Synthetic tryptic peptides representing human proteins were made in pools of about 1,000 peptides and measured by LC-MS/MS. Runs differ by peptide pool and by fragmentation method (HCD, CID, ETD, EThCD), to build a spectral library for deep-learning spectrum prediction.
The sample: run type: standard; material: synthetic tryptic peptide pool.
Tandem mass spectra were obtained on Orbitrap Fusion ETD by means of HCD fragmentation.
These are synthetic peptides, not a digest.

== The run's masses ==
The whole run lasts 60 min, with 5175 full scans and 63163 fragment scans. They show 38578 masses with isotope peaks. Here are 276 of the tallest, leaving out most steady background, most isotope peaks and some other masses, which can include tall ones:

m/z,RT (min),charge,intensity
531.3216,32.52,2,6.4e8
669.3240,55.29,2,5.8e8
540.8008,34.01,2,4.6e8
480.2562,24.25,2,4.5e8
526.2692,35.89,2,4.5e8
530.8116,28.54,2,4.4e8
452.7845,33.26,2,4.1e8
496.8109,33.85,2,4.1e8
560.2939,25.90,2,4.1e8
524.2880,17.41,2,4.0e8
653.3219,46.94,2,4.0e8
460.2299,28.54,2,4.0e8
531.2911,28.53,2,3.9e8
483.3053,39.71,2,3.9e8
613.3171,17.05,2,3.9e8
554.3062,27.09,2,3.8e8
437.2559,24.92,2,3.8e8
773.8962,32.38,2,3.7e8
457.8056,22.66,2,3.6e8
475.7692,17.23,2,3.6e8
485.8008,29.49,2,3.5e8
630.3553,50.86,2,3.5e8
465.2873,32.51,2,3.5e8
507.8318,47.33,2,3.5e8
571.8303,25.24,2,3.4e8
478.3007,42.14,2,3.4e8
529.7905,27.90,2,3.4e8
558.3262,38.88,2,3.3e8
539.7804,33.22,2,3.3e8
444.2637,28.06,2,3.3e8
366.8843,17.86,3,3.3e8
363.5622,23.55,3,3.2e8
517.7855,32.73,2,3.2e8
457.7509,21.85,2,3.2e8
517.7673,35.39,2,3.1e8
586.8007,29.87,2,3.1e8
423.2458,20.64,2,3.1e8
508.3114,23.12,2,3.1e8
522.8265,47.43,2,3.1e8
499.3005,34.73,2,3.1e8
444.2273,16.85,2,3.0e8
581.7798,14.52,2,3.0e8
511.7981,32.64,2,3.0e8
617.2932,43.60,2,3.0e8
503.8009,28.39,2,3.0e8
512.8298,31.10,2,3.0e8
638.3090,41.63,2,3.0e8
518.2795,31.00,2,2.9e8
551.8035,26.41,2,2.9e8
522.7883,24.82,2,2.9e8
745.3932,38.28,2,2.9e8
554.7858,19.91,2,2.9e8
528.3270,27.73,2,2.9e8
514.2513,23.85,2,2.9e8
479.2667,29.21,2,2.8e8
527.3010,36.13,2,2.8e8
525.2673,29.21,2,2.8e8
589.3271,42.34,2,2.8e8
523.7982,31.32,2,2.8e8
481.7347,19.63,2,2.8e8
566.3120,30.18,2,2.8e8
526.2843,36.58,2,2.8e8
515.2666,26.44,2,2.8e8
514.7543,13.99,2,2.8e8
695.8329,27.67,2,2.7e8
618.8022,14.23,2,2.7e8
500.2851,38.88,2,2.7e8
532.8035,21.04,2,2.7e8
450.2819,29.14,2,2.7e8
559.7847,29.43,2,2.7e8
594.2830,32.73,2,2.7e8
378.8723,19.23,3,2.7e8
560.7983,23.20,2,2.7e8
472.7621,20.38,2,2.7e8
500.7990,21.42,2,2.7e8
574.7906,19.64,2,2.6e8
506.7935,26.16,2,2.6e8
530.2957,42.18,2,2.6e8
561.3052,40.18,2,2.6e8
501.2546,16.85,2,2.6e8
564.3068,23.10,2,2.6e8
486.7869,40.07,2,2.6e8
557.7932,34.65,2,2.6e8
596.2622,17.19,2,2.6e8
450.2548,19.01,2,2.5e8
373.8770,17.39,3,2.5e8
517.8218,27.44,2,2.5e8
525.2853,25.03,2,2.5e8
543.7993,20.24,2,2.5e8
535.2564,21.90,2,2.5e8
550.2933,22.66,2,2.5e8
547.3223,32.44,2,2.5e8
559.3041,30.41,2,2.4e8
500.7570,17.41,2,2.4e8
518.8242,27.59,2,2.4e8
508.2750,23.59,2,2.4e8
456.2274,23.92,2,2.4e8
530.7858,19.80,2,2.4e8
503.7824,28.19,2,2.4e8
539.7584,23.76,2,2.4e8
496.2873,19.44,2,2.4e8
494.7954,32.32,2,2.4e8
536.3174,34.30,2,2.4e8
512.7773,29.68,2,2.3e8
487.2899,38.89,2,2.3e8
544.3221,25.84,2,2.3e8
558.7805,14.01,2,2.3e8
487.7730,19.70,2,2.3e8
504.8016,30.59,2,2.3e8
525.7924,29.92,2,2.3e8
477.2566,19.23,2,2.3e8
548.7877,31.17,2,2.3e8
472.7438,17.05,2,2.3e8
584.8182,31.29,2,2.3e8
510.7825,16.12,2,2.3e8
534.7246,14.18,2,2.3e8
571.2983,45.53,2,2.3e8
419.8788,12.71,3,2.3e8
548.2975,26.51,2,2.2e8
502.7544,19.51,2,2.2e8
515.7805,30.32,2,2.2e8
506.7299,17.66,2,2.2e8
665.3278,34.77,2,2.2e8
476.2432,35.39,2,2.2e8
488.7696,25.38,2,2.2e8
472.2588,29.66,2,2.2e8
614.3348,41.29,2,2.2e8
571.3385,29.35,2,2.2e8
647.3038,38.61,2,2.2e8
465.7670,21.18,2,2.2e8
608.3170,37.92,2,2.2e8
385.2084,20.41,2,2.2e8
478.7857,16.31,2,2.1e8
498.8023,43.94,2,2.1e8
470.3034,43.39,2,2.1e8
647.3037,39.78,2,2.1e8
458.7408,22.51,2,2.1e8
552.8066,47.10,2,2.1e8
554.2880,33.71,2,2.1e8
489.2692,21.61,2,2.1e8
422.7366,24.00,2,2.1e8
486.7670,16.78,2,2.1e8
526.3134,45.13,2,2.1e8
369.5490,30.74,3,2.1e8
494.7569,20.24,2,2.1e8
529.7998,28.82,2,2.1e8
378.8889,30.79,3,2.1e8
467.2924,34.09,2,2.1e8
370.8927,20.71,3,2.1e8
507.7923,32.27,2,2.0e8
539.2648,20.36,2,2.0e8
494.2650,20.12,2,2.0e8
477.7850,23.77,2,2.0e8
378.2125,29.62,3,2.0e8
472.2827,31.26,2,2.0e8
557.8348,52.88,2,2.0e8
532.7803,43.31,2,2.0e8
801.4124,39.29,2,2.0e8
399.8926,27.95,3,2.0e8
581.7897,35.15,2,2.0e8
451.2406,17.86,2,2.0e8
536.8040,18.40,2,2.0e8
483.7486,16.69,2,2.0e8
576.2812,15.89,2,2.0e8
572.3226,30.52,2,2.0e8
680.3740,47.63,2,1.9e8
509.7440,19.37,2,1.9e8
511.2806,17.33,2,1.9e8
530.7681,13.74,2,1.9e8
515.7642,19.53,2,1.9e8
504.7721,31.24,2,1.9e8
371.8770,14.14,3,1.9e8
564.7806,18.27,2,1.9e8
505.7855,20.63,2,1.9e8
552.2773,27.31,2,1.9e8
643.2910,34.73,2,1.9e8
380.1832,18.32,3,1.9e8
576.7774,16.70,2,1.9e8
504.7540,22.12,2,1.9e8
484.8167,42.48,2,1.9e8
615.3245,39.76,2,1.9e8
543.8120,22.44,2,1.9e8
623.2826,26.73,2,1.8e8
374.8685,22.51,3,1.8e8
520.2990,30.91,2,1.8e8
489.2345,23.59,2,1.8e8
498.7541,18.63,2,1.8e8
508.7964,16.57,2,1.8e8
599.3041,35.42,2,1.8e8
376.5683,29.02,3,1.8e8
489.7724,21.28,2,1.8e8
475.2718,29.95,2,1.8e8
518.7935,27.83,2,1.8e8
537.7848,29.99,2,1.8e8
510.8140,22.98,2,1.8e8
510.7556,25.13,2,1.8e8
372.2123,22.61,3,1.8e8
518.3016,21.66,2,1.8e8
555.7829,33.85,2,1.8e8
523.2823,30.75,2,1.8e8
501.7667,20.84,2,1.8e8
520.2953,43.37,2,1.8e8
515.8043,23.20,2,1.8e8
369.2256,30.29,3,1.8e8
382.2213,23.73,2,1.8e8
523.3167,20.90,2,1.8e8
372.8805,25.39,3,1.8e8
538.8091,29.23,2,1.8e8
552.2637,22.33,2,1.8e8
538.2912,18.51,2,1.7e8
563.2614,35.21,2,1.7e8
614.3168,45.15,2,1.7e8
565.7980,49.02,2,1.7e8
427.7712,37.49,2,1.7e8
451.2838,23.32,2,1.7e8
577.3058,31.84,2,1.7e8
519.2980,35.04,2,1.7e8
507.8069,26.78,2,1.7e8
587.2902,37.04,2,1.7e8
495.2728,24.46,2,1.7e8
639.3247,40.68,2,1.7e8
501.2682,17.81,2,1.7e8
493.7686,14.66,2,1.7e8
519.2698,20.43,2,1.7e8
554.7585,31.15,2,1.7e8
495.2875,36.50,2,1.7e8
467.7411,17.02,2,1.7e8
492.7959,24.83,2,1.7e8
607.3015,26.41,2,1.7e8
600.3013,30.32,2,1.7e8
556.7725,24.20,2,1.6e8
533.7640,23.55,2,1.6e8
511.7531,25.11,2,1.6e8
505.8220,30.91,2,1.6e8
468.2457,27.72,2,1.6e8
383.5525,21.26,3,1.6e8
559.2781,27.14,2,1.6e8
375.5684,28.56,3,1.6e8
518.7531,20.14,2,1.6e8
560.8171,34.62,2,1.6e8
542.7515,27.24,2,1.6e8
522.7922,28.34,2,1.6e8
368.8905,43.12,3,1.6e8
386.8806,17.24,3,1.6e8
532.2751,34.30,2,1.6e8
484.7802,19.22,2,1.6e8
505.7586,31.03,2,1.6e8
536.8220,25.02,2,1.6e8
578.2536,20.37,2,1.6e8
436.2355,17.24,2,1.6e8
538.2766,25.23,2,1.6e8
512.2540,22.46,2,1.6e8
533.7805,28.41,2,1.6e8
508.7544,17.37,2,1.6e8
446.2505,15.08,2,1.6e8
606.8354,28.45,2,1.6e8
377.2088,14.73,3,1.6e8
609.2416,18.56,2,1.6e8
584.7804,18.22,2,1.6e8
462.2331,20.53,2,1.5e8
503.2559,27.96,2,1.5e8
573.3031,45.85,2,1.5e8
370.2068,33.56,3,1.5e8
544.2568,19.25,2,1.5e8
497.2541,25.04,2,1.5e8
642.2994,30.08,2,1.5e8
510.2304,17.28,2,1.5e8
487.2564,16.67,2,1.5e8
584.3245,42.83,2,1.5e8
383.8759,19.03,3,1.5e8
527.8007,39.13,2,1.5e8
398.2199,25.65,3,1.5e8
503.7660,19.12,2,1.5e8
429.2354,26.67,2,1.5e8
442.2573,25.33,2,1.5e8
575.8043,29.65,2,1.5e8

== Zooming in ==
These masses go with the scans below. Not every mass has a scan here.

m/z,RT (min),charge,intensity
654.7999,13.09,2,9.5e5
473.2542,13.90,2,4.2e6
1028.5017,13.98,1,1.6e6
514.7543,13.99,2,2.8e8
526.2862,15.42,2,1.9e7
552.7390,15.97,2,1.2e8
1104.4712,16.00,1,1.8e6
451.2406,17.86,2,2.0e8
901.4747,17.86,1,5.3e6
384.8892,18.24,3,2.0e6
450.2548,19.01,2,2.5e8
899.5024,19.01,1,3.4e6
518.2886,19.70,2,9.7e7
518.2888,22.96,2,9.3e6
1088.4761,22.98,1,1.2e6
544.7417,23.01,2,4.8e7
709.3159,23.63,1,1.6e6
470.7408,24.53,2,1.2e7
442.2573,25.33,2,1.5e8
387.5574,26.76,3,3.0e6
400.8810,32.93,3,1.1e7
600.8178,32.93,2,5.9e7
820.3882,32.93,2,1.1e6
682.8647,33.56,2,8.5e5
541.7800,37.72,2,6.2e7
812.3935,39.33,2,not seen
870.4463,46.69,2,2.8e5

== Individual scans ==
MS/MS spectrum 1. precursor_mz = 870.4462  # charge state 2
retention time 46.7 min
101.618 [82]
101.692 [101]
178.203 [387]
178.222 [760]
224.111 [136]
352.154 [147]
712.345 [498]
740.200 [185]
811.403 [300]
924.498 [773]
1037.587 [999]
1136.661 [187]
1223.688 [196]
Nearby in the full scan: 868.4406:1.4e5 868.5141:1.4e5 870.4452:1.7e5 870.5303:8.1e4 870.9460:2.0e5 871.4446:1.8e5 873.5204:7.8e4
Labelled peaks: 712.345 [y5], 811.403 [y6 +V], 924.498 [y7 +L], 1037.587 [y8 +I], 1136.661 [y9 +V], 1223.688 [y10 +S]
Leading candidate: LEC[+57.0215]NSVILVYC[+57.0215]TLR, fairly confident

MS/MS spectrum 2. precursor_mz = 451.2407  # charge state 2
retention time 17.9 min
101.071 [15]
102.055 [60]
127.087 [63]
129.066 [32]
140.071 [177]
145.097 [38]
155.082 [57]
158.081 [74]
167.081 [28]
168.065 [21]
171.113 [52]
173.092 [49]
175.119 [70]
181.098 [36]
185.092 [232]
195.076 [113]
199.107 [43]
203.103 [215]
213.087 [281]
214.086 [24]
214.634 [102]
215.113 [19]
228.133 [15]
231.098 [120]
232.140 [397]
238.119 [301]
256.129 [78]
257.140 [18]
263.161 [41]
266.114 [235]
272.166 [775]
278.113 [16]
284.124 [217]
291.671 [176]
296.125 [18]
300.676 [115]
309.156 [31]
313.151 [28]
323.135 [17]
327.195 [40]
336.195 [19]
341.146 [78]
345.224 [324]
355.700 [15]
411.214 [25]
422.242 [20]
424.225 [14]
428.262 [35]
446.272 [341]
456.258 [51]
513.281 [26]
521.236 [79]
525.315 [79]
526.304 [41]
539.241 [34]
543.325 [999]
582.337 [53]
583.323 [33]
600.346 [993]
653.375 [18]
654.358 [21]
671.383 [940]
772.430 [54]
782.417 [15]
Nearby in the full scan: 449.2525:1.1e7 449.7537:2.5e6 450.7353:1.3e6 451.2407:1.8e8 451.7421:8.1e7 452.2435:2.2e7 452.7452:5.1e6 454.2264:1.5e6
Labelled peaks: 175.119 [y1 +R], 232.140 [y2 +G], 345.224 [y3 +L], 446.272 [y4 +T], 543.325 [y5 +P], 272.166 [y5++], 600.346 [y6 +G], 300.676 [y6++], 671.383 [y7 +A], 336.195 [y7++], 772.430 [y8 +T], 231.098 [b2 +ET], 215.113 [y2-NH3], 428.262 [y4-H2O], 214.634 [y4-H2O++], 525.315 [y5-H2O], 526.304 [y5-NH3], 263.161 [y5-H2O++], 582.337 [y6-H2O], 583.323 [y6-NH3], 291.671 [y6-H2O++], 653.375 [y7-H2O], 654.358 [y7-NH3], 213.087 [b2-H2O], 284.124 [b3-H2O], 341.146 [b4-H2O], 539.241 [b6-H2O], 102.055 [a1], 203.103 [a2], 101.071 [int(AG-CO)], 127.087 [int(GP-CO)], 129.066 [int(AG)], 145.097 [int(TA-CO)], 155.082 [int(GP)], 171.113 [int(LG)], 173.092 [int(TA)], 181.098 [int(PT-H2O)], 199.107 [int(PT)], 238.119 [int(GPT-H2O)], 256.129 [int(GPT)], 214.086 [b2-H2O isotope]
Leading candidate: ETAGPTLGR, confident

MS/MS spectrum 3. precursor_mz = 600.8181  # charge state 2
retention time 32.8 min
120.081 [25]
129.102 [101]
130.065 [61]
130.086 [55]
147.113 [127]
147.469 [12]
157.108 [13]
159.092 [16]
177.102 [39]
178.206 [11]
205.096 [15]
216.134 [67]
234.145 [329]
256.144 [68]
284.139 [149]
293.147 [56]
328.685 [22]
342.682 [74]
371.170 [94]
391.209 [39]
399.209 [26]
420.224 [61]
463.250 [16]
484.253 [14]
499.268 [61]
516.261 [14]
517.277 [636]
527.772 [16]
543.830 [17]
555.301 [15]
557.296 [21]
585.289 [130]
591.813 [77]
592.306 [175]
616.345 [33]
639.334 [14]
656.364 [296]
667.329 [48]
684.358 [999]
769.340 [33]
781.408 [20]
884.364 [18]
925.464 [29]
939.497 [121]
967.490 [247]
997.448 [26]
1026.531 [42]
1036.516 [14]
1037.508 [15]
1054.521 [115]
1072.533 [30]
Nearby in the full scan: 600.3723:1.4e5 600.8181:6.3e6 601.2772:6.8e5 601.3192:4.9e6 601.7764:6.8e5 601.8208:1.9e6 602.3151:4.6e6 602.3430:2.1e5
Labelled peaks: 147.113 [y1 +K], 234.145 [y2 +S], 420.224 [y3 +W], 517.277 [y4 +P], 616.345 [y5 +V], 399.209 [b3 +RNQ], 585.289 [b4 +W], 293.147 [b4++], 684.358 [b5 +V], 342.682 [b5++], 781.408 [b6 +P], 391.209 [b6++], 967.490 [b7 +W], 484.253 [b7++], 1054.521 [b8 +S], 129.102 [y1-H2O], 130.086 [y1-NH3], 216.134 [y2-H2O], 499.268 [y4-H2O], 284.139 [b4-H2O++], 667.329 [b5-NH3], 1036.516 [b8-H2O], 557.296 [a4], 656.364 [a5], 939.497 [a7], 1026.531 [a8], 591.813 [parent-H2O++], 592.306 [parent-NH3++], 371.170 [int(PWS)], 159.092 [imm(W)], 1037.508 [b8-H2O isotope]
Leading candidate: RNQWVPWSK, confident

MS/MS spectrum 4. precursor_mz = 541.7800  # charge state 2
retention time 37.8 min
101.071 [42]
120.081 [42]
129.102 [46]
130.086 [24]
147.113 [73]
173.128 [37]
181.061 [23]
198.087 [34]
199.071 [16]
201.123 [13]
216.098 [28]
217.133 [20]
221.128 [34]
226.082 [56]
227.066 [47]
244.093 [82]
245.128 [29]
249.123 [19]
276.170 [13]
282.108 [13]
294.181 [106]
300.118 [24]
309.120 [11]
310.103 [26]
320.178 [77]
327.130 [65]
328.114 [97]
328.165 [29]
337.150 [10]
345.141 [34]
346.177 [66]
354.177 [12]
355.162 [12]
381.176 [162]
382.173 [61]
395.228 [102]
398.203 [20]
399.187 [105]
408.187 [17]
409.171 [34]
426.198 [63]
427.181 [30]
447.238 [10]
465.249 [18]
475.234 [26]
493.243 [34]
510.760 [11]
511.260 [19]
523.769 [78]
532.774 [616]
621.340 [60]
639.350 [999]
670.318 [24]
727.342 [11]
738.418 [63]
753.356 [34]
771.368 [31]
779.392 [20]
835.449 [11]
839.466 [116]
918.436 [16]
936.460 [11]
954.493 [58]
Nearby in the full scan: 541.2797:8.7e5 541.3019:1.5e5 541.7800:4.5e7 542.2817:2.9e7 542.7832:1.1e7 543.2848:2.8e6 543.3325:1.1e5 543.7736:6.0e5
Labelled peaks: 147.113 [y1 +K], 294.181 [y2 +F], 395.228 [y3 +T], 639.350 [y5 +PF], 320.178 [y5++], 738.418 [y6 +V], 839.466 [y7 +T], 954.493 [y8 +D], 244.093 [b2 +QD], 345.141 [b3 +T], 129.102 [y1-H2O], 130.086 [y1-NH3], 276.170 [y2-H2O], 621.340 [y5-H2O], 226.082 [b2-H2O], 227.066 [b2-NH3], 327.130 [b3-H2O], 328.114 [b3-NH3], 426.198 [b4-H2O], 427.181 [b4-NH3], 670.318 [b6-H2O], 771.368 [b7-H2O], 918.436 [b8-H2O], 101.071 [a1], 216.098 [a2], 532.774 [parent-H2O++], 173.128 [int(TV-CO)], 201.123 [int(TV)], 217.133 [int(PF-CO)], 221.128 [int(FT-CO)], 245.128 [int(PF)], 249.123 [int(FT)], 328.165 [int(PFT-H2O)], 346.177 [int(PFT)], 493.243 [int(PFTF)], 120.081 [imm(F)]
Leading candidate: QDTVPFTFK, confident

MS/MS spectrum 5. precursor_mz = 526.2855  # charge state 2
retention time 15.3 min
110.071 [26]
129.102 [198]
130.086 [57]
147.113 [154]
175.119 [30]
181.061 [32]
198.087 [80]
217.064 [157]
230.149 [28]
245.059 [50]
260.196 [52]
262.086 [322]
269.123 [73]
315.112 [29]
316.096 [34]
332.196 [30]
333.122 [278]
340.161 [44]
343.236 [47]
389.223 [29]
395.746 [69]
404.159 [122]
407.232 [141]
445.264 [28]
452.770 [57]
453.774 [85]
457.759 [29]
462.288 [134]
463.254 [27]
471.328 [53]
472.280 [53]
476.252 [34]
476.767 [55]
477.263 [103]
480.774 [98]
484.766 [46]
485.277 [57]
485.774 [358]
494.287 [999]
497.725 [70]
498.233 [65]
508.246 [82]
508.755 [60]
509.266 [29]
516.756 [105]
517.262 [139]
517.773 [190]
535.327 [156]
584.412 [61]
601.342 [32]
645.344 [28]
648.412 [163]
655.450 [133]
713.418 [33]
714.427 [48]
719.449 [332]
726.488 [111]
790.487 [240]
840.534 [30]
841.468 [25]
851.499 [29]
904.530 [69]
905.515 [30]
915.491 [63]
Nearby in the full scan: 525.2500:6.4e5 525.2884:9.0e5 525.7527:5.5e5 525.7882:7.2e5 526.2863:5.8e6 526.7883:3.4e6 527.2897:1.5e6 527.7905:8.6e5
Labelled peaks: 147.113 [y1 +K], 260.196 [y2 +L], 407.232 [y3 +M[+15.9949]], 535.327 [y4 +K], 648.412 [y5 +I], 719.449 [y6 +A], 790.487 [y7 +A], 395.746 [y7++], 904.530 [y8 +N], 452.770 [y8++], 262.086 [b2 +M[+15.9949]N], 333.122 [b3 +A], 404.159 [b4 +A], 645.344 [b6 +IK], 129.102 [y1-H2O], 130.086 [y1-NH3], 343.236 [y3-CH4SO], 389.223 [y3-H2O], 471.328 [y4-CH4SO], 584.412 [y5-CH4SO], 655.450 [y6-CH4SO], 726.488 [y7-CH4SO], 840.534 [y8-CH4SO], 198.087 [b2-CH4SO], 245.059 [b2-NH3], 269.123 [b3-CH4SO], 315.112 [b3-H2O], 316.096 [b3-NH3], 340.161 [b4-CH4SO], 841.468 [b8-CH4SO], 494.287 [parent-CH4SO++], 517.773 [parent-NH3++]
Leading candidate: M[+15.9949]NAAIKM[+15.9949]LK, confident

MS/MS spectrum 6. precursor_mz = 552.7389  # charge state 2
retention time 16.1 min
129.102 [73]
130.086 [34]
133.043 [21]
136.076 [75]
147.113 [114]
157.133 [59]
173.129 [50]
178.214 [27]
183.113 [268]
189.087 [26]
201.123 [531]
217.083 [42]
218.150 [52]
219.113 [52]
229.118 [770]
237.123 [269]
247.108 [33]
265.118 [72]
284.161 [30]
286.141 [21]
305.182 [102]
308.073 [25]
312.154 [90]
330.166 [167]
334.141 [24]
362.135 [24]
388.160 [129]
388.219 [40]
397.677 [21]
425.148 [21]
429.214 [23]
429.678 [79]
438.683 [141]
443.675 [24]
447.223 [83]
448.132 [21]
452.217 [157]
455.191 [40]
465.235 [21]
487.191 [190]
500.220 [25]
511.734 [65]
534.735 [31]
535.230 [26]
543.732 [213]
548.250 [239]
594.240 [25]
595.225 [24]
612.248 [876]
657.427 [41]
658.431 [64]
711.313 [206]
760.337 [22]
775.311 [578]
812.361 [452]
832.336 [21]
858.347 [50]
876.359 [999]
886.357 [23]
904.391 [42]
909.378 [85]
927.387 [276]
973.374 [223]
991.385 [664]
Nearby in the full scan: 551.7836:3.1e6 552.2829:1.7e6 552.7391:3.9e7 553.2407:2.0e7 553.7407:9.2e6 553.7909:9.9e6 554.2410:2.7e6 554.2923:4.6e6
Labelled peaks: 147.113 [y1 +K], 218.150 [y2 +A], 305.182 [y3 +S], 452.217 [y4 +M[+15.9949]], 612.248 [y5 +C[+57.0215]], 775.311 [y6 +Y], 388.160 [y6++], 876.359 [y7 +T], 438.683 [y7++], 991.385 [y8 +D], 229.118 [b2 +LD], 330.166 [b3 +T], 129.102 [y1-H2O], 130.086 [y1-NH3], 388.219 [y4-CH4SO], 548.250 [y5-CH4SO], 594.240 [y5-H2O], 595.225 [y5-NH3], 711.313 [y6-CH4SO], 812.361 [y7-CH4SO], 858.347 [y7-H2O], 429.678 [y7-H2O++], 927.387 [y8-CH4SO], 973.374 [y8-H2O], 487.191 [y8-H2O++], 312.154 [b3-H2O], 201.123 [a2], 543.732 [parent-H2O++], 189.087 [int(DT-CO)], 217.083 [int(DT)], 237.123 [int(TY-CO)], 247.108 [int(TY-H2O)], 265.118 [int(TY)], 308.073 [int(C[+57.0215]M[+15.9949])], 425.148 [int(TYC[+57.0215])], 133.043 [imm(C(cam))], 136.076 [imm(Y)]
Leading candidate: LDTYC[+57.0215]M[+15.9949]SAK, confident

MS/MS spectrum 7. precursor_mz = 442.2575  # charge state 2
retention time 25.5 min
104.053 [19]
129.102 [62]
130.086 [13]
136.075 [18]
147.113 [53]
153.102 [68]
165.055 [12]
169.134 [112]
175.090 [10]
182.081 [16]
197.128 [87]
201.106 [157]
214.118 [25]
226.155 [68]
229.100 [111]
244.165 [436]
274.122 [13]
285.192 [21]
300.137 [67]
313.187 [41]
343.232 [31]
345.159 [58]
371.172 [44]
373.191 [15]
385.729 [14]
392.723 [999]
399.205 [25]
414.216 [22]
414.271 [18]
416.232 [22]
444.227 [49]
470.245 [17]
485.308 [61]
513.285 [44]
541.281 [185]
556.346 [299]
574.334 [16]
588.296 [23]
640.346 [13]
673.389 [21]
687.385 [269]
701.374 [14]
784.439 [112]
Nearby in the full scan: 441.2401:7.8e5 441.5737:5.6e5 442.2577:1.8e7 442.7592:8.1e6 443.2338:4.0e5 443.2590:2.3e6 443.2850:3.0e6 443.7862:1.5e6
Labelled peaks: 147.113 [y1 +K], 244.165 [y2 +P], 343.232 [y3 +V], 414.271 [y4 +A], 485.308 [y5 +A], 556.346 [y6 +A], 687.385 [y7 +M], 784.439 [y8 +P], 392.723 [y8++], 197.128 [b2 +VP], 399.205 [b4 +MA], 470.245 [b5 +A], 541.281 [b6 +A], 640.346 [b7 +V], 129.102 [y1-H2O], 130.086 [y1-NH3], 226.155 [y2-H2O], 169.134 [a2], 513.285 [a6], 201.106 [int(PM-CO)], 214.118 [int(AAA)], 229.100 [int(PM)], 274.122 [int(MAA)], 300.137 [int(PMA)], 313.187 [int(AAAV)], 345.159 [int(MAAA)], 371.172 [int(PMAA)], 104.053 [imm(M)]
Leading candidate: VPMAAAVPK, confident

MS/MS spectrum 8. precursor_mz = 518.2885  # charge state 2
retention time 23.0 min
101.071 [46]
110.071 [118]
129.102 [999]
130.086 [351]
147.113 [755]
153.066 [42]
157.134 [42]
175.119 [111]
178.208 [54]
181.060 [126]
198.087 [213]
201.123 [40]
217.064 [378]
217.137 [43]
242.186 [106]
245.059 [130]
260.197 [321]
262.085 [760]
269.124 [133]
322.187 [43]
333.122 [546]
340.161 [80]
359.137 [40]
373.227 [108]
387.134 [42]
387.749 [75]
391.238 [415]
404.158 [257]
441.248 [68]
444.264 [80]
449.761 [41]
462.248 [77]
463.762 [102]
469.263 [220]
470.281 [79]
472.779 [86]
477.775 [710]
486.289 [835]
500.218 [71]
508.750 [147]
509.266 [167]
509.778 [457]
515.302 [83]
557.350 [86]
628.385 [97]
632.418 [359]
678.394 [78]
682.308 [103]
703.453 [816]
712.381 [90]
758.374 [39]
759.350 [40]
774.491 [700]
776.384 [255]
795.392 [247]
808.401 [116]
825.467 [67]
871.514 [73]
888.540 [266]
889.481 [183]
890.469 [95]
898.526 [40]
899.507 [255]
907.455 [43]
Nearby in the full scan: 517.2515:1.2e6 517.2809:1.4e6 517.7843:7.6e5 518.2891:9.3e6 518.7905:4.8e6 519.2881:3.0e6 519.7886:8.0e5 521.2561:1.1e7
Against scan 5, the neutral mass is about 15.99 Da lighter. Shared peaks include scan 5's b2, b3, b4, y1 and y2. Shifted by that mass, divided by the ion's charge: scan 5's y3 to 391.238, y5 to 632.418, y6 to 703.453, y7 to 774.491, y7++ to 387.749.
Labelled peaks: 147.113 [y1 +K], 260.197 [y2 +L], 391.238 [y3 +M], 632.418 [y5 +IK], 703.453 [y6 +A], 774.491 [y7 +A], 387.749 [y7++], 888.540 [y8 +N], 262.085 [b2 +M[+15.9949]N], 333.122 [b3 +A], 404.158 [b4 +A], 776.384 [b7 +IKM], 129.102 [y1-H2O], 130.086 [y1-NH3], 242.186 [y2-H2O], 373.227 [y3-H2O], 871.514 [y8-NH3], 198.087 [b2-CH4SO], 245.059 [b2-NH3], 269.124 [b3-CH4SO], 340.161 [b4-CH4SO], 387.134 [b4-NH3], 500.218 [b5-NH3], 712.381 [b7-CH4SO], 758.374 [b7-H2O], 759.350 [b7-NH3], 825.467 [b8-CH4SO], 486.289 [parent-CH4SO++], 509.778 [parent-NH3++], 444.264 [int(AIKM)]
Leading candidate: M[+15.9949]NAAIKMLK, confident

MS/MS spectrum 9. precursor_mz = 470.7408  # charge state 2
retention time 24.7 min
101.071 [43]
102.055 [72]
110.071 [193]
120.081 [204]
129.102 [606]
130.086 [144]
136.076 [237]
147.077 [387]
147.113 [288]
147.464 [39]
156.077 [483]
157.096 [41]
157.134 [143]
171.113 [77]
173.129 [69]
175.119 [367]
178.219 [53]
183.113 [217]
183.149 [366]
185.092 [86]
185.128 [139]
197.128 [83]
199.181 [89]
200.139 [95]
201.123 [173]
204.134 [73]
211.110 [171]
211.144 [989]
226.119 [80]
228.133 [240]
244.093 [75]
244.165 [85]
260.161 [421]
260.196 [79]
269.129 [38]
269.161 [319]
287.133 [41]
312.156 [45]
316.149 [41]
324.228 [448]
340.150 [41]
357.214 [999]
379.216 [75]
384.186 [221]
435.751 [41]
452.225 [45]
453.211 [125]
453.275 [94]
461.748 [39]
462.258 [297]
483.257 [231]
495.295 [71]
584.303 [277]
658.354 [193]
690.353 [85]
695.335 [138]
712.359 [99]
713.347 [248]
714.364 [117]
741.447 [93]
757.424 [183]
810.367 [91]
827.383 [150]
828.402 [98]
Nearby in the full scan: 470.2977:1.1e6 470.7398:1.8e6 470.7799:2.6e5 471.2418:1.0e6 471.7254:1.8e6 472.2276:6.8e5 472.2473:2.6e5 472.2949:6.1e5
Labelled peaks: 156.077 [y1 +H], 269.161 [y2 +I], 384.186 [y3 +D], 483.257 [y4 +V], 584.303 [y5 +T], 713.347 [y6 +E], 827.383 [y7 +N], 228.133 [b2 +LN], 695.335 [y6-H2O], 810.367 [y7-NH3], 211.110 [b2-NH3], 340.150 [b3-NH3], 200.139 [a2], 316.149 [int(TVD)], 102.055 [imm(E)], 110.071 [imm(H)]
Leading candidate: LNETVDIH, confident

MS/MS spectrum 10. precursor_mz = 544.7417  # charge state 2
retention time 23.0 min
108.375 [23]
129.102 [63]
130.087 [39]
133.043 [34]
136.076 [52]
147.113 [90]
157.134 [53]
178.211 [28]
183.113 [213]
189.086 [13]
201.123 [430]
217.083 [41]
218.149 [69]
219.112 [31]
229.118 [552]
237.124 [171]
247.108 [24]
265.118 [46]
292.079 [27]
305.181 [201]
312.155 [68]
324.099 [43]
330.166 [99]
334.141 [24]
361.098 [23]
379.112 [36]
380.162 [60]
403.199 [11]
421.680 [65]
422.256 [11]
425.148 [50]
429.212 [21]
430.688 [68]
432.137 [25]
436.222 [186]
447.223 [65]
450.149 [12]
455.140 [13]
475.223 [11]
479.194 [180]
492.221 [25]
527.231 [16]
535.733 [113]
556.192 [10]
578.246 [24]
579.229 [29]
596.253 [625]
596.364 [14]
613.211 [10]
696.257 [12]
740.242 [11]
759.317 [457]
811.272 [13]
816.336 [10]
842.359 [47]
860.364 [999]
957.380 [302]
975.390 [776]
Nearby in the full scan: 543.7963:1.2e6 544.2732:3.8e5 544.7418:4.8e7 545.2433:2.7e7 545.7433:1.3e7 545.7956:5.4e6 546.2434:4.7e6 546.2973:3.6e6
Against scan 6, this peptide measures about 15.99 Da lighter. Recurring here: scan 6's b2, b3, y1, y2 and y3. Moved by the same mass, divided by the ion's charge: scan 6's y4 to 436.222, y5 to 596.253, y6 to 759.317, y6++ to 380.162, y7 to 860.364.
Labelled peaks: 147.113 [y1 +K], 218.149 [y2 +A], 305.181 [y3 +S], 436.222 [y4 +M], 596.253 [y5 +C[+57.0215]], 759.317 [y6 +Y], 380.162 [y6++], 860.364 [y7 +T], 430.688 [y7++], 975.390 [y8 +D], 229.118 [b2 +LD], 330.166 [b3 +T], 129.102 [y1-H2O], 130.087 [y1-NH3], 578.246 [y5-H2O], 579.229 [y5-NH3], 842.359 [y7-H2O], 421.680 [y7-H2O++], 957.380 [y8-H2O], 479.194 [y8-H2O++], 312.155 [b3-H2O], 475.223 [b4-H2O], 201.123 [a2], 535.733 [parent-H2O++], 189.086 [int(DT-CO)], 217.083 [int(DT)], 237.124 [int(TY-CO)], 247.108 [int(TY-H2O)], 265.118 [int(TY)], 292.079 [int(C[+57.0215]M)], 324.099 [int(YC[+57.0215])], 361.098 [int(C[+57.0215]MS-H2O)], 379.112 [int(C[+57.0215]MS)], 425.148 [int(TYC[+57.0215])], 450.149 [int(C[+57.0215]MSA)], 455.140 [int(YC[+57.0215]M)], 556.192 [int(TYC[+57.0215]M)], 133.043 [imm(C(cam))], 136.076 [imm(Y)]
Leading candidate: LDTYC[+57.0215]MSAK, confident

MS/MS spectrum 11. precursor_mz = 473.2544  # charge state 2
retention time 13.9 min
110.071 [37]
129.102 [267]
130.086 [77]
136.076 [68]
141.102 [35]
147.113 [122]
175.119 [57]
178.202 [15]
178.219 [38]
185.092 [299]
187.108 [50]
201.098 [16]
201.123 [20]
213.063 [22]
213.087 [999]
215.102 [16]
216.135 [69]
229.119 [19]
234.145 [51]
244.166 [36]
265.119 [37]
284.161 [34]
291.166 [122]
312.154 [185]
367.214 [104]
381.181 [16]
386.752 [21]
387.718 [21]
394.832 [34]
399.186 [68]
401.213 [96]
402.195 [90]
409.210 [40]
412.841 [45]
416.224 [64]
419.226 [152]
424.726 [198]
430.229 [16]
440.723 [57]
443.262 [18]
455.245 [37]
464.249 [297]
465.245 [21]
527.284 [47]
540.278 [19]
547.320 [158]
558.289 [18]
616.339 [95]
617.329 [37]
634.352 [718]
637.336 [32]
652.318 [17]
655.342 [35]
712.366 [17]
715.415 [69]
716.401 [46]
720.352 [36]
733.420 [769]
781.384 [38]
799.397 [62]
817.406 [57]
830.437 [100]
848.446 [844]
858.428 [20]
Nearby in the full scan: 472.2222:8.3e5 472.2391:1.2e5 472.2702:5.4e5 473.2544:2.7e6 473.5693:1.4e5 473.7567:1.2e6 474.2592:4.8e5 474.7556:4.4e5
Labelled peaks: 147.113 [y1 +K], 234.145 [y2 +S], 291.166 [y3 +G], 419.226 [y4 +Q], 547.320 [y5 +K], 634.352 [y6 +S], 733.420 [y7 +V], 367.214 [y7++], 848.446 [y8 +D], 424.726 [y8++], 213.087 [b2 +PD], 312.154 [b3 +V], 399.186 [b4 +S], 527.284 [b5 +K], 655.342 [b6 +Q], 712.366 [b7 +G], 799.397 [b8 +S], 129.102 [y1-H2O], 130.086 [y1-NH3], 216.135 [y2-H2O], 401.213 [y4-H2O], 402.195 [y4-NH3], 616.339 [y6-H2O], 617.329 [y6-NH3], 715.415 [y7-H2O], 716.401 [y7-NH3], 830.437 [y8-H2O], 381.181 [b4-H2O], 637.336 [b6-H2O], 781.384 [b8-H2O], 185.092 [a2], 284.161 [a3], 464.249 [parent-H2O++], 187.108 [int(VS)], 215.102 [int(DV)], 430.229 [int(DVSK)], 443.262 [int(VSKQ)]
Leading candidate: PDVSKQGSK, confident

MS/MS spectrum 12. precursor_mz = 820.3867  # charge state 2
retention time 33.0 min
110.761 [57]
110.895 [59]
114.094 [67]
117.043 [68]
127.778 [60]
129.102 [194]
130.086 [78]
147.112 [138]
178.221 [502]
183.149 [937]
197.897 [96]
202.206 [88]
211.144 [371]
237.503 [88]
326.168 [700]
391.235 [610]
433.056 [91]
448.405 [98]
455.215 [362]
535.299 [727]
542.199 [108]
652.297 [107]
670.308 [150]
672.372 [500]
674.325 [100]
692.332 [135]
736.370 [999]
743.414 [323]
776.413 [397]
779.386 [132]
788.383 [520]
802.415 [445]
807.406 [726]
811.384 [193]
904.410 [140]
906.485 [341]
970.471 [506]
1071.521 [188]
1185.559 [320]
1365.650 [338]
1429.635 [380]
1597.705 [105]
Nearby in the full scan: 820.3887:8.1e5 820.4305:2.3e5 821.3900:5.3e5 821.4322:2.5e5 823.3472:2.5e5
Labelled peaks: 147.112 [y1 +K], 391.235 [y3 +PF], 736.370 [y6 +PTM[+15.9949]], 807.406 [y7 +A], 970.471 [y8 +Y], 1071.521 [y9 +T], 1185.559 [y10 +N], 1429.635 [y12 +DE], 211.144 [b2 +PL], 326.168 [b3 +D], 455.215 [b4 +E], 670.308 [b6 +NT], 904.410 [b8 +YA], 129.102 [y1-H2O], 130.086 [y1-NH3], 672.372 [y6-CH4SO], 743.414 [y7-CH4SO], 906.485 [y8-CH4SO], 1365.650 [y12-CH4SO], 652.297 [b6-H2O], 183.149 [a2], 788.383 [parent-CH4SO++], 811.384 [parent-H2O++]
Leading candidate: PLDENTYAPTM[+15.9949]PFK, confident

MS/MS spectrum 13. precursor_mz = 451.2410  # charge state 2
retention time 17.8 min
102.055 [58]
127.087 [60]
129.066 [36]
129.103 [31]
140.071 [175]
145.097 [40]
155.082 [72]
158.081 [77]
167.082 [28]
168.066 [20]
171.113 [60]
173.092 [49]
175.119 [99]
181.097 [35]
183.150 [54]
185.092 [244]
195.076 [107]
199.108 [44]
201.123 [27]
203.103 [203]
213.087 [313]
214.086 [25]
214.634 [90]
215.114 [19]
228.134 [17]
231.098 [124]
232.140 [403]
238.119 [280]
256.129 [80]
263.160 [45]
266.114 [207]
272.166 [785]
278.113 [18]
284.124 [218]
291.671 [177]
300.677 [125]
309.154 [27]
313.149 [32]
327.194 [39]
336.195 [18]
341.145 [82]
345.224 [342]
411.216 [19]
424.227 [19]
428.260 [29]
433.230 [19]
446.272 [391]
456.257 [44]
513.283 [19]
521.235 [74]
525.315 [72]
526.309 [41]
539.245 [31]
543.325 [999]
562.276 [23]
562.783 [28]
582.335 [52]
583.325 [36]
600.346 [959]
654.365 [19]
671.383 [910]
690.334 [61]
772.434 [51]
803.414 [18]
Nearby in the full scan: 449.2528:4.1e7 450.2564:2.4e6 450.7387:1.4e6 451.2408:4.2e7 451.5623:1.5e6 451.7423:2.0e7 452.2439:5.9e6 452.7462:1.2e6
The same precursor as scan 2 and at about the same time. The peaks in common include that scan's y4, y5, y5++, y6, y6++, y7, y7++ and y8.
Labelled peaks: 175.119 [y1 +R], 232.140 [y2 +G], 345.224 [y3 +L], 446.272 [y4 +T], 543.325 [y5 +P], 272.166 [y5++], 600.346 [y6 +G], 300.677 [y6++], 671.383 [y7 +A], 336.195 [y7++], 772.434 [y8 +T], 231.098 [b2 +ET], 215.114 [y2-NH3], 428.260 [y4-H2O], 214.634 [y4-H2O++], 525.315 [y5-H2O], 263.160 [y5-H2O++], 582.335 [y6-H2O], 583.325 [y6-NH3], 291.671 [y6-H2O++], 327.194 [y7-H2O++], 213.087 [b2-H2O], 284.124 [b3-H2O], 341.145 [b4-H2O], 539.245 [b6-H2O], 102.055 [a1], 203.103 [a2], 127.087 [int(GP-CO)], 129.066 [int(AG)], 145.097 [int(TA-CO)], 155.082 [int(GP)], 171.113 [int(LG)], 173.092 [int(TA)], 181.097 [int(PT-H2O)], 199.108 [int(PT)], 238.119 [int(GPT-H2O)], 256.129 [int(GPT)], 214.086 [b2-H2O isotope]
Leading candidate: ETAGPTLGR, confident

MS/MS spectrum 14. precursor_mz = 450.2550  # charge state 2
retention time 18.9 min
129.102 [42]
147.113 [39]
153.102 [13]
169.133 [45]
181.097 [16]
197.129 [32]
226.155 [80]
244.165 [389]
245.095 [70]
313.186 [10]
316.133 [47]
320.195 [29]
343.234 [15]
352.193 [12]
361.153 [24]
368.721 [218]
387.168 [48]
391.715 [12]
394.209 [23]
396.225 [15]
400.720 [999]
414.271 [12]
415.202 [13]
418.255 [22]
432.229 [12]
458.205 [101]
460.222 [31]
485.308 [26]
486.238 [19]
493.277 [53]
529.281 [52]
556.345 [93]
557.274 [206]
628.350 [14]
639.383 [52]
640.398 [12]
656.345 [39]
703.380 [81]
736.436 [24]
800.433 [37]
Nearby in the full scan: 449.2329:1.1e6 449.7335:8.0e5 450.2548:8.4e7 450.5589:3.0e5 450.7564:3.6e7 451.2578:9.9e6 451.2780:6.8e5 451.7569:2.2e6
Against scan 7, the neutral mass is about 16.00 Da heavier. The peaks in common include scan 7's b2, y1, y2, y3, y4, y5 and y6. Shifted by that mass: that scan's b4 to 415.202, b5 to 486.238, b6 to 557.274, b7 to 656.345, y7 to 703.380.
Labelled peaks: 147.113 [y1 +K], 244.165 [y2 +P], 343.234 [y3 +V], 414.271 [y4 +A], 485.308 [y5 +A], 556.345 [y6 +A], 703.380 [y7 +M[+15.9949]], 352.193 [y7++], 800.433 [y8 +P], 400.720 [y8++], 197.129 [b2 +VP], 415.202 [b4 +M[+15.9949]A], 486.238 [b5 +A], 557.274 [b6 +A], 656.345 [b7 +V], 129.102 [y1-H2O], 226.155 [y2-H2O], 639.383 [y7-CH4SO], 320.195 [y7-CH4SO++], 736.436 [y8-CH4SO], 368.721 [y8-CH4SO++], 493.277 [b6-CH4SO], 169.133 [a2], 529.281 [a6], 628.350 [a7], 418.255 [parent-CH4SO++], 245.095 [int(PM[+15.9949])], 313.186 [int(AAAV)], 316.133 [int(PM[+15.9949]A)], 361.153 [int(M[+15.9949]AAA)], 387.168 [int(PM[+15.9949]AA)], 458.205 [int(PM[+15.9949]AAA)]
Leading candidate: VPM[+15.9949]AAAVPK, confident

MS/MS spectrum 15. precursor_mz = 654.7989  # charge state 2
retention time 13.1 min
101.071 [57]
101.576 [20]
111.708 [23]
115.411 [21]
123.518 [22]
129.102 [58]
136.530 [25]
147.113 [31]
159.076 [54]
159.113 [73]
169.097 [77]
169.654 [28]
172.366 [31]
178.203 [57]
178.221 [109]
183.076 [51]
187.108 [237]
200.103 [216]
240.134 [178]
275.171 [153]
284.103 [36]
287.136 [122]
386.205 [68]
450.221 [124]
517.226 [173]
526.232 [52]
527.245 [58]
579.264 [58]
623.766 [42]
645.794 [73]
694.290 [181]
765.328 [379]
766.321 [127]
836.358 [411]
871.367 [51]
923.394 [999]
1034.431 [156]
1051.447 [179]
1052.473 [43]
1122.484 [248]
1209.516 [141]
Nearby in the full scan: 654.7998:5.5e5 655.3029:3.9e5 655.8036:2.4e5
Labelled peaks: 147.113 [y1 +K], 450.221 [y4 +SSE], 579.264 [y5 +E], 694.290 [y6 +D], 765.328 [y7 +A], 836.358 [y8 +A], 923.394 [y9 +S], 1051.447 [y10 +Q], 526.232 [y10++], 1122.484 [y11 +A], 1209.516 [y12 +S], 187.108 [b2 +VS], 386.205 [b4 +AQ], 129.102 [y1-H2O], 1034.431 [y10-NH3], 517.226 [y10-H2O++], 169.097 [b2-H2O], 240.134 [b3-H2O], 527.245 [b6-NH3], 159.113 [a2], 645.794 [parent-H2O++], 159.076 [int(SA)], 200.103 [int(AQ)], 287.136 [int(SAQ)], 101.071 [imm(Q)], 766.321 [y7 isotope]
Leading candidate: VSAQSAADESSEK, confident

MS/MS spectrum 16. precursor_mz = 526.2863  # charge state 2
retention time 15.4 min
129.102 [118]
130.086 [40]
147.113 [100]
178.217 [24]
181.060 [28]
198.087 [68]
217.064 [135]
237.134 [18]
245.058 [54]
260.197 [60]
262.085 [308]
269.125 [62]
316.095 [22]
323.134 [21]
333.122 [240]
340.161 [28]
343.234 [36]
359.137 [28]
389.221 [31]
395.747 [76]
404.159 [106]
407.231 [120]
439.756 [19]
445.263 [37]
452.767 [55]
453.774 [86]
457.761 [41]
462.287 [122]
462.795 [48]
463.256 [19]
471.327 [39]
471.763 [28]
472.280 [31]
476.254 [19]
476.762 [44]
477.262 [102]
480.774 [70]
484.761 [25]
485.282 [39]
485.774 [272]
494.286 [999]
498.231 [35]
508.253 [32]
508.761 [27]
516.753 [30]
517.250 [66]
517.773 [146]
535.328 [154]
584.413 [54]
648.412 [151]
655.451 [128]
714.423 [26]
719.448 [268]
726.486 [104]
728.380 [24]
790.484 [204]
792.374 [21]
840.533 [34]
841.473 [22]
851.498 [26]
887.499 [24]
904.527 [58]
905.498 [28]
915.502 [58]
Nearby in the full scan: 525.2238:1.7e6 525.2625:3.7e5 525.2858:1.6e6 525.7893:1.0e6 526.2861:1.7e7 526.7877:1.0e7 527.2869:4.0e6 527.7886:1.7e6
The same precursor as scan 5 and at about the same time. Recurring here: scan 5's y3, y4, y5, y6, y7, y7++, y8 and y8++.
Labelled peaks: 147.113 [y1 +K], 260.197 [y2 +L], 407.231 [y3 +M[+15.9949]], 535.328 [y4 +K], 648.412 [y5 +I], 719.448 [y6 +A], 790.484 [y7 +A], 395.747 [y7++], 904.527 [y8 +N], 452.767 [y8++], 262.085 [b2 +M[+15.9949]N], 333.122 [b3 +A], 404.159 [b4 +A], 792.374 [b7 +IKM[+15.9949]], 129.102 [y1-H2O], 130.086 [y1-NH3], 343.234 [y3-CH4SO], 389.221 [y3-H2O], 471.327 [y4-CH4SO], 584.413 [y5-CH4SO], 655.451 [y6-CH4SO], 726.486 [y7-CH4SO], 840.533 [y8-CH4SO], 887.499 [y8-NH3], 198.087 [b2-CH4SO], 245.058 [b2-NH3], 269.125 [b3-CH4SO], 316.095 [b3-NH3], 340.161 [b4-CH4SO], 728.380 [b7-CH4SO], 494.286 [parent-CH4SO++], 517.773 [parent-NH3++]
Leading candidate: M[+15.9949]NAAIKM[+15.9949]LK, confident

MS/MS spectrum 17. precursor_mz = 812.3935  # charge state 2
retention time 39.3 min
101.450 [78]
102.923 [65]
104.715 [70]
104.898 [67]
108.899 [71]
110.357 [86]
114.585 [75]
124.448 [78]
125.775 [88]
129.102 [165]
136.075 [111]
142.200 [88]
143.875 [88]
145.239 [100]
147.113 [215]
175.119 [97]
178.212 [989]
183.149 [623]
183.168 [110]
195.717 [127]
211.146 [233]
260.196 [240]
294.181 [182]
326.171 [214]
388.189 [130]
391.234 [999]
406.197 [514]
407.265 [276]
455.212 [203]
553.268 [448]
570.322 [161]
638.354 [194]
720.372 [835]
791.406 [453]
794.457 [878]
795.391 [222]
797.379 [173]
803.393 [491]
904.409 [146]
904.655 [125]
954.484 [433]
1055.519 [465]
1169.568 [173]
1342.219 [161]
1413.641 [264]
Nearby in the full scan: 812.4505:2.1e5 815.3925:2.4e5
Against scan 12, the neutral mass is about 15.99 Da lighter. Recurring here: that scan's b2, b3, b4, b8, y1 and y3. Shifted by that mass: that scan's y6 to 720.372, y7 to 791.406, y8 to 954.484, y9 to 1055.519, y10 to 1169.568.
Labelled peaks: 147.113 [y1 +K], 294.181 [y2 +F], 391.234 [y3 +P], 720.372 [y6 +PTM], 791.406 [y7 +A], 954.484 [y8 +Y], 1055.519 [y9 +T], 1169.568 [y10 +N], 1413.641 [y12 +DE], 211.146 [b2 +PL], 326.171 [b3 +D], 455.212 [b4 +E], 904.409 [b8], 129.102 [y1-H2O], 183.149 [a2], 803.393 [parent-H2O++], 136.075 [imm(Y)]
Leading candidate: PLDENTYAPTMPFK, confident

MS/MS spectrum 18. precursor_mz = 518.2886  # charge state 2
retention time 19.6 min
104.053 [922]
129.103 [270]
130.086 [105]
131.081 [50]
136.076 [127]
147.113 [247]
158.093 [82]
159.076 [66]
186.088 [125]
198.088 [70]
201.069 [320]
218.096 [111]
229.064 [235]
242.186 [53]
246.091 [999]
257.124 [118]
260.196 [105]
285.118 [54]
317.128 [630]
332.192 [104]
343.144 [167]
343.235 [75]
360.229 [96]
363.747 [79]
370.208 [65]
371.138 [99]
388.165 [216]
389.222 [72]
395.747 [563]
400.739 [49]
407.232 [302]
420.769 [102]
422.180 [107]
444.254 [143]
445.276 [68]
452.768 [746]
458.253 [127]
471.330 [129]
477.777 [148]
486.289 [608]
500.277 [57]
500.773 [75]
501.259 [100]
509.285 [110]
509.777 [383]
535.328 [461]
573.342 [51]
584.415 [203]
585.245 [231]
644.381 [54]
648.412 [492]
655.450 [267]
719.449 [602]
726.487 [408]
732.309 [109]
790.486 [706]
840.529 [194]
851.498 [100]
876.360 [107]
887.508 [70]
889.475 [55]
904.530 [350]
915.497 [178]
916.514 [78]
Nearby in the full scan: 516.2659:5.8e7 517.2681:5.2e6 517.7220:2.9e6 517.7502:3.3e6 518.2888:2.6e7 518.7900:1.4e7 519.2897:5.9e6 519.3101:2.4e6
Relative to scan 5, the neutral mass is about 15.99 Da lighter. Recurring here: that scan's y3, y4, y5, y6, y7, y7++, y8 and y8++. Shifted by that mass: scan 5's b2 to 246.091, b3 to 317.128, b4 to 388.165.
Labelled peaks: 147.113 [y1 +K], 260.196 [y2 +L], 407.232 [y3 +M[+15.9949]], 535.328 [y4 +K], 648.412 [y5 +I], 719.449 [y6 +A], 360.229 [y6++], 790.486 [y7 +A], 395.747 [y7++], 904.530 [y8 +N], 452.768 [y8++], 246.091 [b2 +MN], 317.128 [b3 +A], 388.165 [b4 +A], 129.103 [y1-H2O], 130.086 [y1-NH3], 242.186 [y2-H2O], 343.235 [y3-CH4SO], 389.222 [y3-H2O], 471.330 [y4-CH4SO], 584.415 [y5-CH4SO], 655.450 [y6-CH4SO], 726.487 [y7-CH4SO], 363.747 [y7-CH4SO++], 840.529 [y8-CH4SO], 887.508 [y8-NH3], 420.769 [y8-CH4SO++], 444.254 [y8-NH3++], 229.064 [b2-NH3], 371.138 [b4-NH3], 218.096 [a2], 486.289 [parent-CH4SO++], 509.285 [parent-H2O++], 509.777 [parent-NH3++], 158.093 [int(NA-CO)], 186.088 [int(NA)], 257.124 [int(NAA)], 370.208 [int(NAAI)], 104.053 [imm(M)]
Leading candidate: MNAAIKM[+15.9949]LK, confident
Another precursor seems to contribute: ASGSFYSC[+57.0215]R (2+, m/z 517.72): 159.076 [b2], 422.180 [y3], 585.245 [y4], 732.309 [y5], 876.360 [y7]

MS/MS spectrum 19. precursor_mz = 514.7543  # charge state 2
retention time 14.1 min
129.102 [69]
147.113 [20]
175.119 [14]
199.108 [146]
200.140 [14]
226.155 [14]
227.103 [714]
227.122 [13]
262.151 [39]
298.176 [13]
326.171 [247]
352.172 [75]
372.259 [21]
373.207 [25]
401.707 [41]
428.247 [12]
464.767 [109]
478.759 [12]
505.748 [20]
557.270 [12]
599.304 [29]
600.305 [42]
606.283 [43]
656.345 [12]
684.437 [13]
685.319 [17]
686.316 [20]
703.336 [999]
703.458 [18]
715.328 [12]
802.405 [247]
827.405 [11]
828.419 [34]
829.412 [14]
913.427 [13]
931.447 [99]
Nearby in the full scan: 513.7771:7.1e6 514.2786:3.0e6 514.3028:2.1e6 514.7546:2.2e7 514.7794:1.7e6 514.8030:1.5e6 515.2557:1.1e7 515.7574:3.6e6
Labelled peaks: 175.119 [y1 +R], 262.151 [y2 +S], 606.283 [y5 +SQE], 703.336 [y6 +P], 352.172 [y6++], 802.405 [y7 +V], 401.707 [y7++], 931.447 [y8 +E], 227.103 [b2 +PE], 326.171 [b3 +V], 685.319 [y6-H2O], 686.316 [y6-NH3], 199.108 [a2], 298.176 [a3], 505.748 [parent-H2O++]
Leading candidate: PEVPSQESR, confident

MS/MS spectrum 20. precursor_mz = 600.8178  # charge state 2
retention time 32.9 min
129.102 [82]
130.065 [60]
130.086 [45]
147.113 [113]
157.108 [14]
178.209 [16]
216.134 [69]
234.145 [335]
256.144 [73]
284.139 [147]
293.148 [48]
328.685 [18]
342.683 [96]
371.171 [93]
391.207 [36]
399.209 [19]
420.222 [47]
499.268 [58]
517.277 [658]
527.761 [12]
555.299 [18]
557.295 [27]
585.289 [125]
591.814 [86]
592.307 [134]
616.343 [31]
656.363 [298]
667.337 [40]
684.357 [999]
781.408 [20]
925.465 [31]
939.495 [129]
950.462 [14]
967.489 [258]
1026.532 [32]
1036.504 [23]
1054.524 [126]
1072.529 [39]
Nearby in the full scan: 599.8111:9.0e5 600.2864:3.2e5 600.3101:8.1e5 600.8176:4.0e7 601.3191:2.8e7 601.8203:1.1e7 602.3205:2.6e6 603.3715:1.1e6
The same precursor as scan 3 and at about the same time. Shared peaks include scan 3's b6++, b7, b8, y1, y2, y3, y4 and y5.
Labelled peaks: 147.113 [y1 +K], 234.145 [y2 +S], 420.222 [y3 +W], 517.277 [y4 +P], 616.343 [y5 +V], 399.209 [b3 +RNQ], 585.289 [b4 +W], 293.148 [b4++], 684.357 [b5 +V], 342.683 [b5++], 781.408 [b6 +P], 391.207 [b6++], 967.489 [b7 +W], 1054.524 [b8 +S], 527.761 [b8++], 129.102 [y1-H2O], 130.086 [y1-NH3], 216.134 [y2-H2O], 499.268 [y4-H2O], 284.139 [b4-H2O++], 667.337 [b5-NH3], 950.462 [b7-NH3], 1036.504 [b8-H2O], 557.295 [a4], 656.363 [a5], 939.495 [a7], 1026.532 [a8], 591.814 [parent-H2O++], 592.307 [parent-NH3++], 371.171 [int(PWS)]
Leading candidate: RNQWVPWSK, confident

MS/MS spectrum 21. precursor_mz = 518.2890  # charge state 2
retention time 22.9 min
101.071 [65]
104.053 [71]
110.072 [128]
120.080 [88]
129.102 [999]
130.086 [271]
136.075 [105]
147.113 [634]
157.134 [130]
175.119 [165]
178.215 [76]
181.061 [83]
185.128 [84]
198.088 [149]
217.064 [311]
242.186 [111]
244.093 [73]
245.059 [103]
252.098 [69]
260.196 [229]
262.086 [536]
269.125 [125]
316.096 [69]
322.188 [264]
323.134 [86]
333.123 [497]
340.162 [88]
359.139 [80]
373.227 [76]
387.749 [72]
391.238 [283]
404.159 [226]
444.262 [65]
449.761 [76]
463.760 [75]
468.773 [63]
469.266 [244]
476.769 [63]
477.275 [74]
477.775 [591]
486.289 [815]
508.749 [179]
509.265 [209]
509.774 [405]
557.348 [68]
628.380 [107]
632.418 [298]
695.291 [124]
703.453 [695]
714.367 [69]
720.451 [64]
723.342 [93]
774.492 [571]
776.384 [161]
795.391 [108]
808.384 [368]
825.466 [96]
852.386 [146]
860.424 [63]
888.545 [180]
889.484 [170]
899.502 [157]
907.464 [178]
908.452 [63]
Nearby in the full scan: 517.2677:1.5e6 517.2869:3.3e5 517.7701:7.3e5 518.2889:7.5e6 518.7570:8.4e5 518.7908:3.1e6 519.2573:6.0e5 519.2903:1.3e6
Same precursor as scan 8 and at about the same time. Shared peaks include scan 8's b7, y1, y2, y3, y5, y6, y7 and y7++.
Labelled peaks: 147.113 [y1 +K], 260.196 [y2 +L], 391.238 [y3 +M], 632.418 [y5 +IK], 703.453 [y6 +A], 774.492 [y7 +A], 387.749 [y7++], 262.086 [b2 +M[+15.9949]N], 333.123 [b3 +A], 404.159 [b4 +A], 776.384 [b7 +IKM], 129.102 [y1-H2O], 130.086 [y1-NH3], 242.186 [y2-H2O], 373.227 [y3-H2O], 198.088 [b2-CH4SO], 245.059 [b2-NH3], 269.125 [b3-CH4SO], 316.096 [b3-NH3], 340.162 [b4-CH4SO], 825.466 [b8-CH4SO], 486.289 [parent-CH4SO++], 509.774 [parent-NH3++], 157.134 [int(AI-CO)], 185.128 [int(AI)], 444.262 [int(AIKM)], 104.053 [imm(M)]
Leading candidate: M[+15.9949]NAAIKMLK, confident

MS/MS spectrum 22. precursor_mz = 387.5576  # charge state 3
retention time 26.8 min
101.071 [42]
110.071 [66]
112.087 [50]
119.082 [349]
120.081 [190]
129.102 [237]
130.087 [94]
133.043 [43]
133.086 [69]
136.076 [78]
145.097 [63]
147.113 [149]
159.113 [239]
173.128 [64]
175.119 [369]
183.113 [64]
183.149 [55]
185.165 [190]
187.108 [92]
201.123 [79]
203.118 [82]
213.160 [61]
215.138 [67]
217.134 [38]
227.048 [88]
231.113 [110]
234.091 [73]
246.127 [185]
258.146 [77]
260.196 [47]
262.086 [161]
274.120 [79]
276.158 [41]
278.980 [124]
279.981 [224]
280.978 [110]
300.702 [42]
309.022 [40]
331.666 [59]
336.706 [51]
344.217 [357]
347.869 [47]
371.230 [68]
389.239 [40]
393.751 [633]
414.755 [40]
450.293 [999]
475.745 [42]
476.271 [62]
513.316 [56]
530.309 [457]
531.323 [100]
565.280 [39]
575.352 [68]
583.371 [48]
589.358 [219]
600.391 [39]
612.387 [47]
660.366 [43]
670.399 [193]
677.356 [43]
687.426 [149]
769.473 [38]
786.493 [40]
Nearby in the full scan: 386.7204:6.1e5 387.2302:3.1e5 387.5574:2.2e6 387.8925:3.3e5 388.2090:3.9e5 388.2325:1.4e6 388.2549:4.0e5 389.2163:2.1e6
Labelled peaks: 175.119 [y1 +R], 600.391 [y5], 300.702 [y5++], 687.426 [y6 +S], 344.217 [y6++], 786.493 [y7 +V], 393.751 [y7++], 450.293 [y8++ +L], 530.309 [y9++ +C[+57.0215]], 262.086 [b2 +TC[+57.0215]], 583.371 [y5-NH3], 670.399 [y6-NH3], 769.473 [y7-NH3], 234.091 [a2], 159.113 [int(VS-CO)], 185.165 [int(LV-CO)], 187.108 [int(VS)], 213.160 [int(LV)], 246.127 [int(C[+57.0215]L-CO)], 258.146 [int(VSA)], 274.120 [int(C[+57.0215]L)], 371.230 [int(LVSA)], 112.087 [imm(R-NH3)], 133.043 [imm(C(cam))]
Leading candidate: TC[+57.0215]LVSAVVRR, fairly confident

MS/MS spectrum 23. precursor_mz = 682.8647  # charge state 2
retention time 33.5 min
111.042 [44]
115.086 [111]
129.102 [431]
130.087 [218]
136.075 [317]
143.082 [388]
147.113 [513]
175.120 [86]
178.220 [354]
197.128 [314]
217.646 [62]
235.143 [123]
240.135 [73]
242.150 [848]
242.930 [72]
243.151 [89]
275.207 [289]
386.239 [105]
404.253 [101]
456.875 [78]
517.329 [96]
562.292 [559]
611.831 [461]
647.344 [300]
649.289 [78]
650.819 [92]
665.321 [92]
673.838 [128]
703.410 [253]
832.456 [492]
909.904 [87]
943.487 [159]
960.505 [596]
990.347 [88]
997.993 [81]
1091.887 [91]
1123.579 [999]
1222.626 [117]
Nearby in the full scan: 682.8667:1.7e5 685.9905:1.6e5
Labelled peaks: 147.113 [y1 +K], 275.207 [y2 +K], 404.253 [y3 +E], 517.329 [y4 +L], 703.410 [y5 +W], 832.456 [y6 +E], 960.505 [y7 +Q], 1123.579 [y8 +Y], 562.292 [y8++], 611.831 [y9++ +V], 647.344 [y10++ +A], 143.082 [b2 +AA], 242.150 [b3 +V], 129.102 [y1-H2O], 130.087 [y1-NH3], 386.239 [y3-H2O], 115.086 [a2], 136.075 [imm(Y)], 243.151 [b3 isotope]
Leading candidate: AAVYQEWLEKK, confident

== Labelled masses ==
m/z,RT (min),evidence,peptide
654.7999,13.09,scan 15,VSAQSAADESSEK
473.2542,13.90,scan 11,PDVSKQGSK
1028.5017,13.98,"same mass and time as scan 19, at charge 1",PEVPSQESR
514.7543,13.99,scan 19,PEVPSQESR
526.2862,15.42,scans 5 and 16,M[+15.9949]NAAIKM[+15.9949]LK
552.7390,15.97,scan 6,LDTYC[+57.0215]M[+15.9949]SAK
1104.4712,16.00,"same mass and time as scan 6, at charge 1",LDTYC[+57.0215]M[+15.9949]SAK
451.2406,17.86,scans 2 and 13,ETAGPTLGR
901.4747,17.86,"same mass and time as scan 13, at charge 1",ETAGPTLGR
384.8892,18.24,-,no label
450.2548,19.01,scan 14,VPM[+15.9949]AAAVPK
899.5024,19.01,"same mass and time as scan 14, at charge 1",VPM[+15.9949]AAAVPK
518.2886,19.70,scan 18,MNAAIKM[+15.9949]LK
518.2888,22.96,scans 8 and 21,M[+15.9949]NAAIKMLK
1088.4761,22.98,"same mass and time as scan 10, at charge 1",LDTYC[+57.0215]MSAK
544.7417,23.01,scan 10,LDTYC[+57.0215]MSAK
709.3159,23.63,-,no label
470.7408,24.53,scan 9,LNETVDIH
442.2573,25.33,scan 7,VPMAAAVPK
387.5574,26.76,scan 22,TC[+57.0215]LVSAVVRR
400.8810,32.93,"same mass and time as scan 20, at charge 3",RNQWVPWSK
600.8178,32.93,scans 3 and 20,RNQWVPWSK
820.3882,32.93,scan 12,PLDENTYAPTM[+15.9949]PFK
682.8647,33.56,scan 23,AAVYQEWLEKK
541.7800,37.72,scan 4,QDTVPFTFK
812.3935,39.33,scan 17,PLDENTYAPTMPFK
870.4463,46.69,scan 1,LEC[+57.0215]NSVILVYC[+57.0215]TLR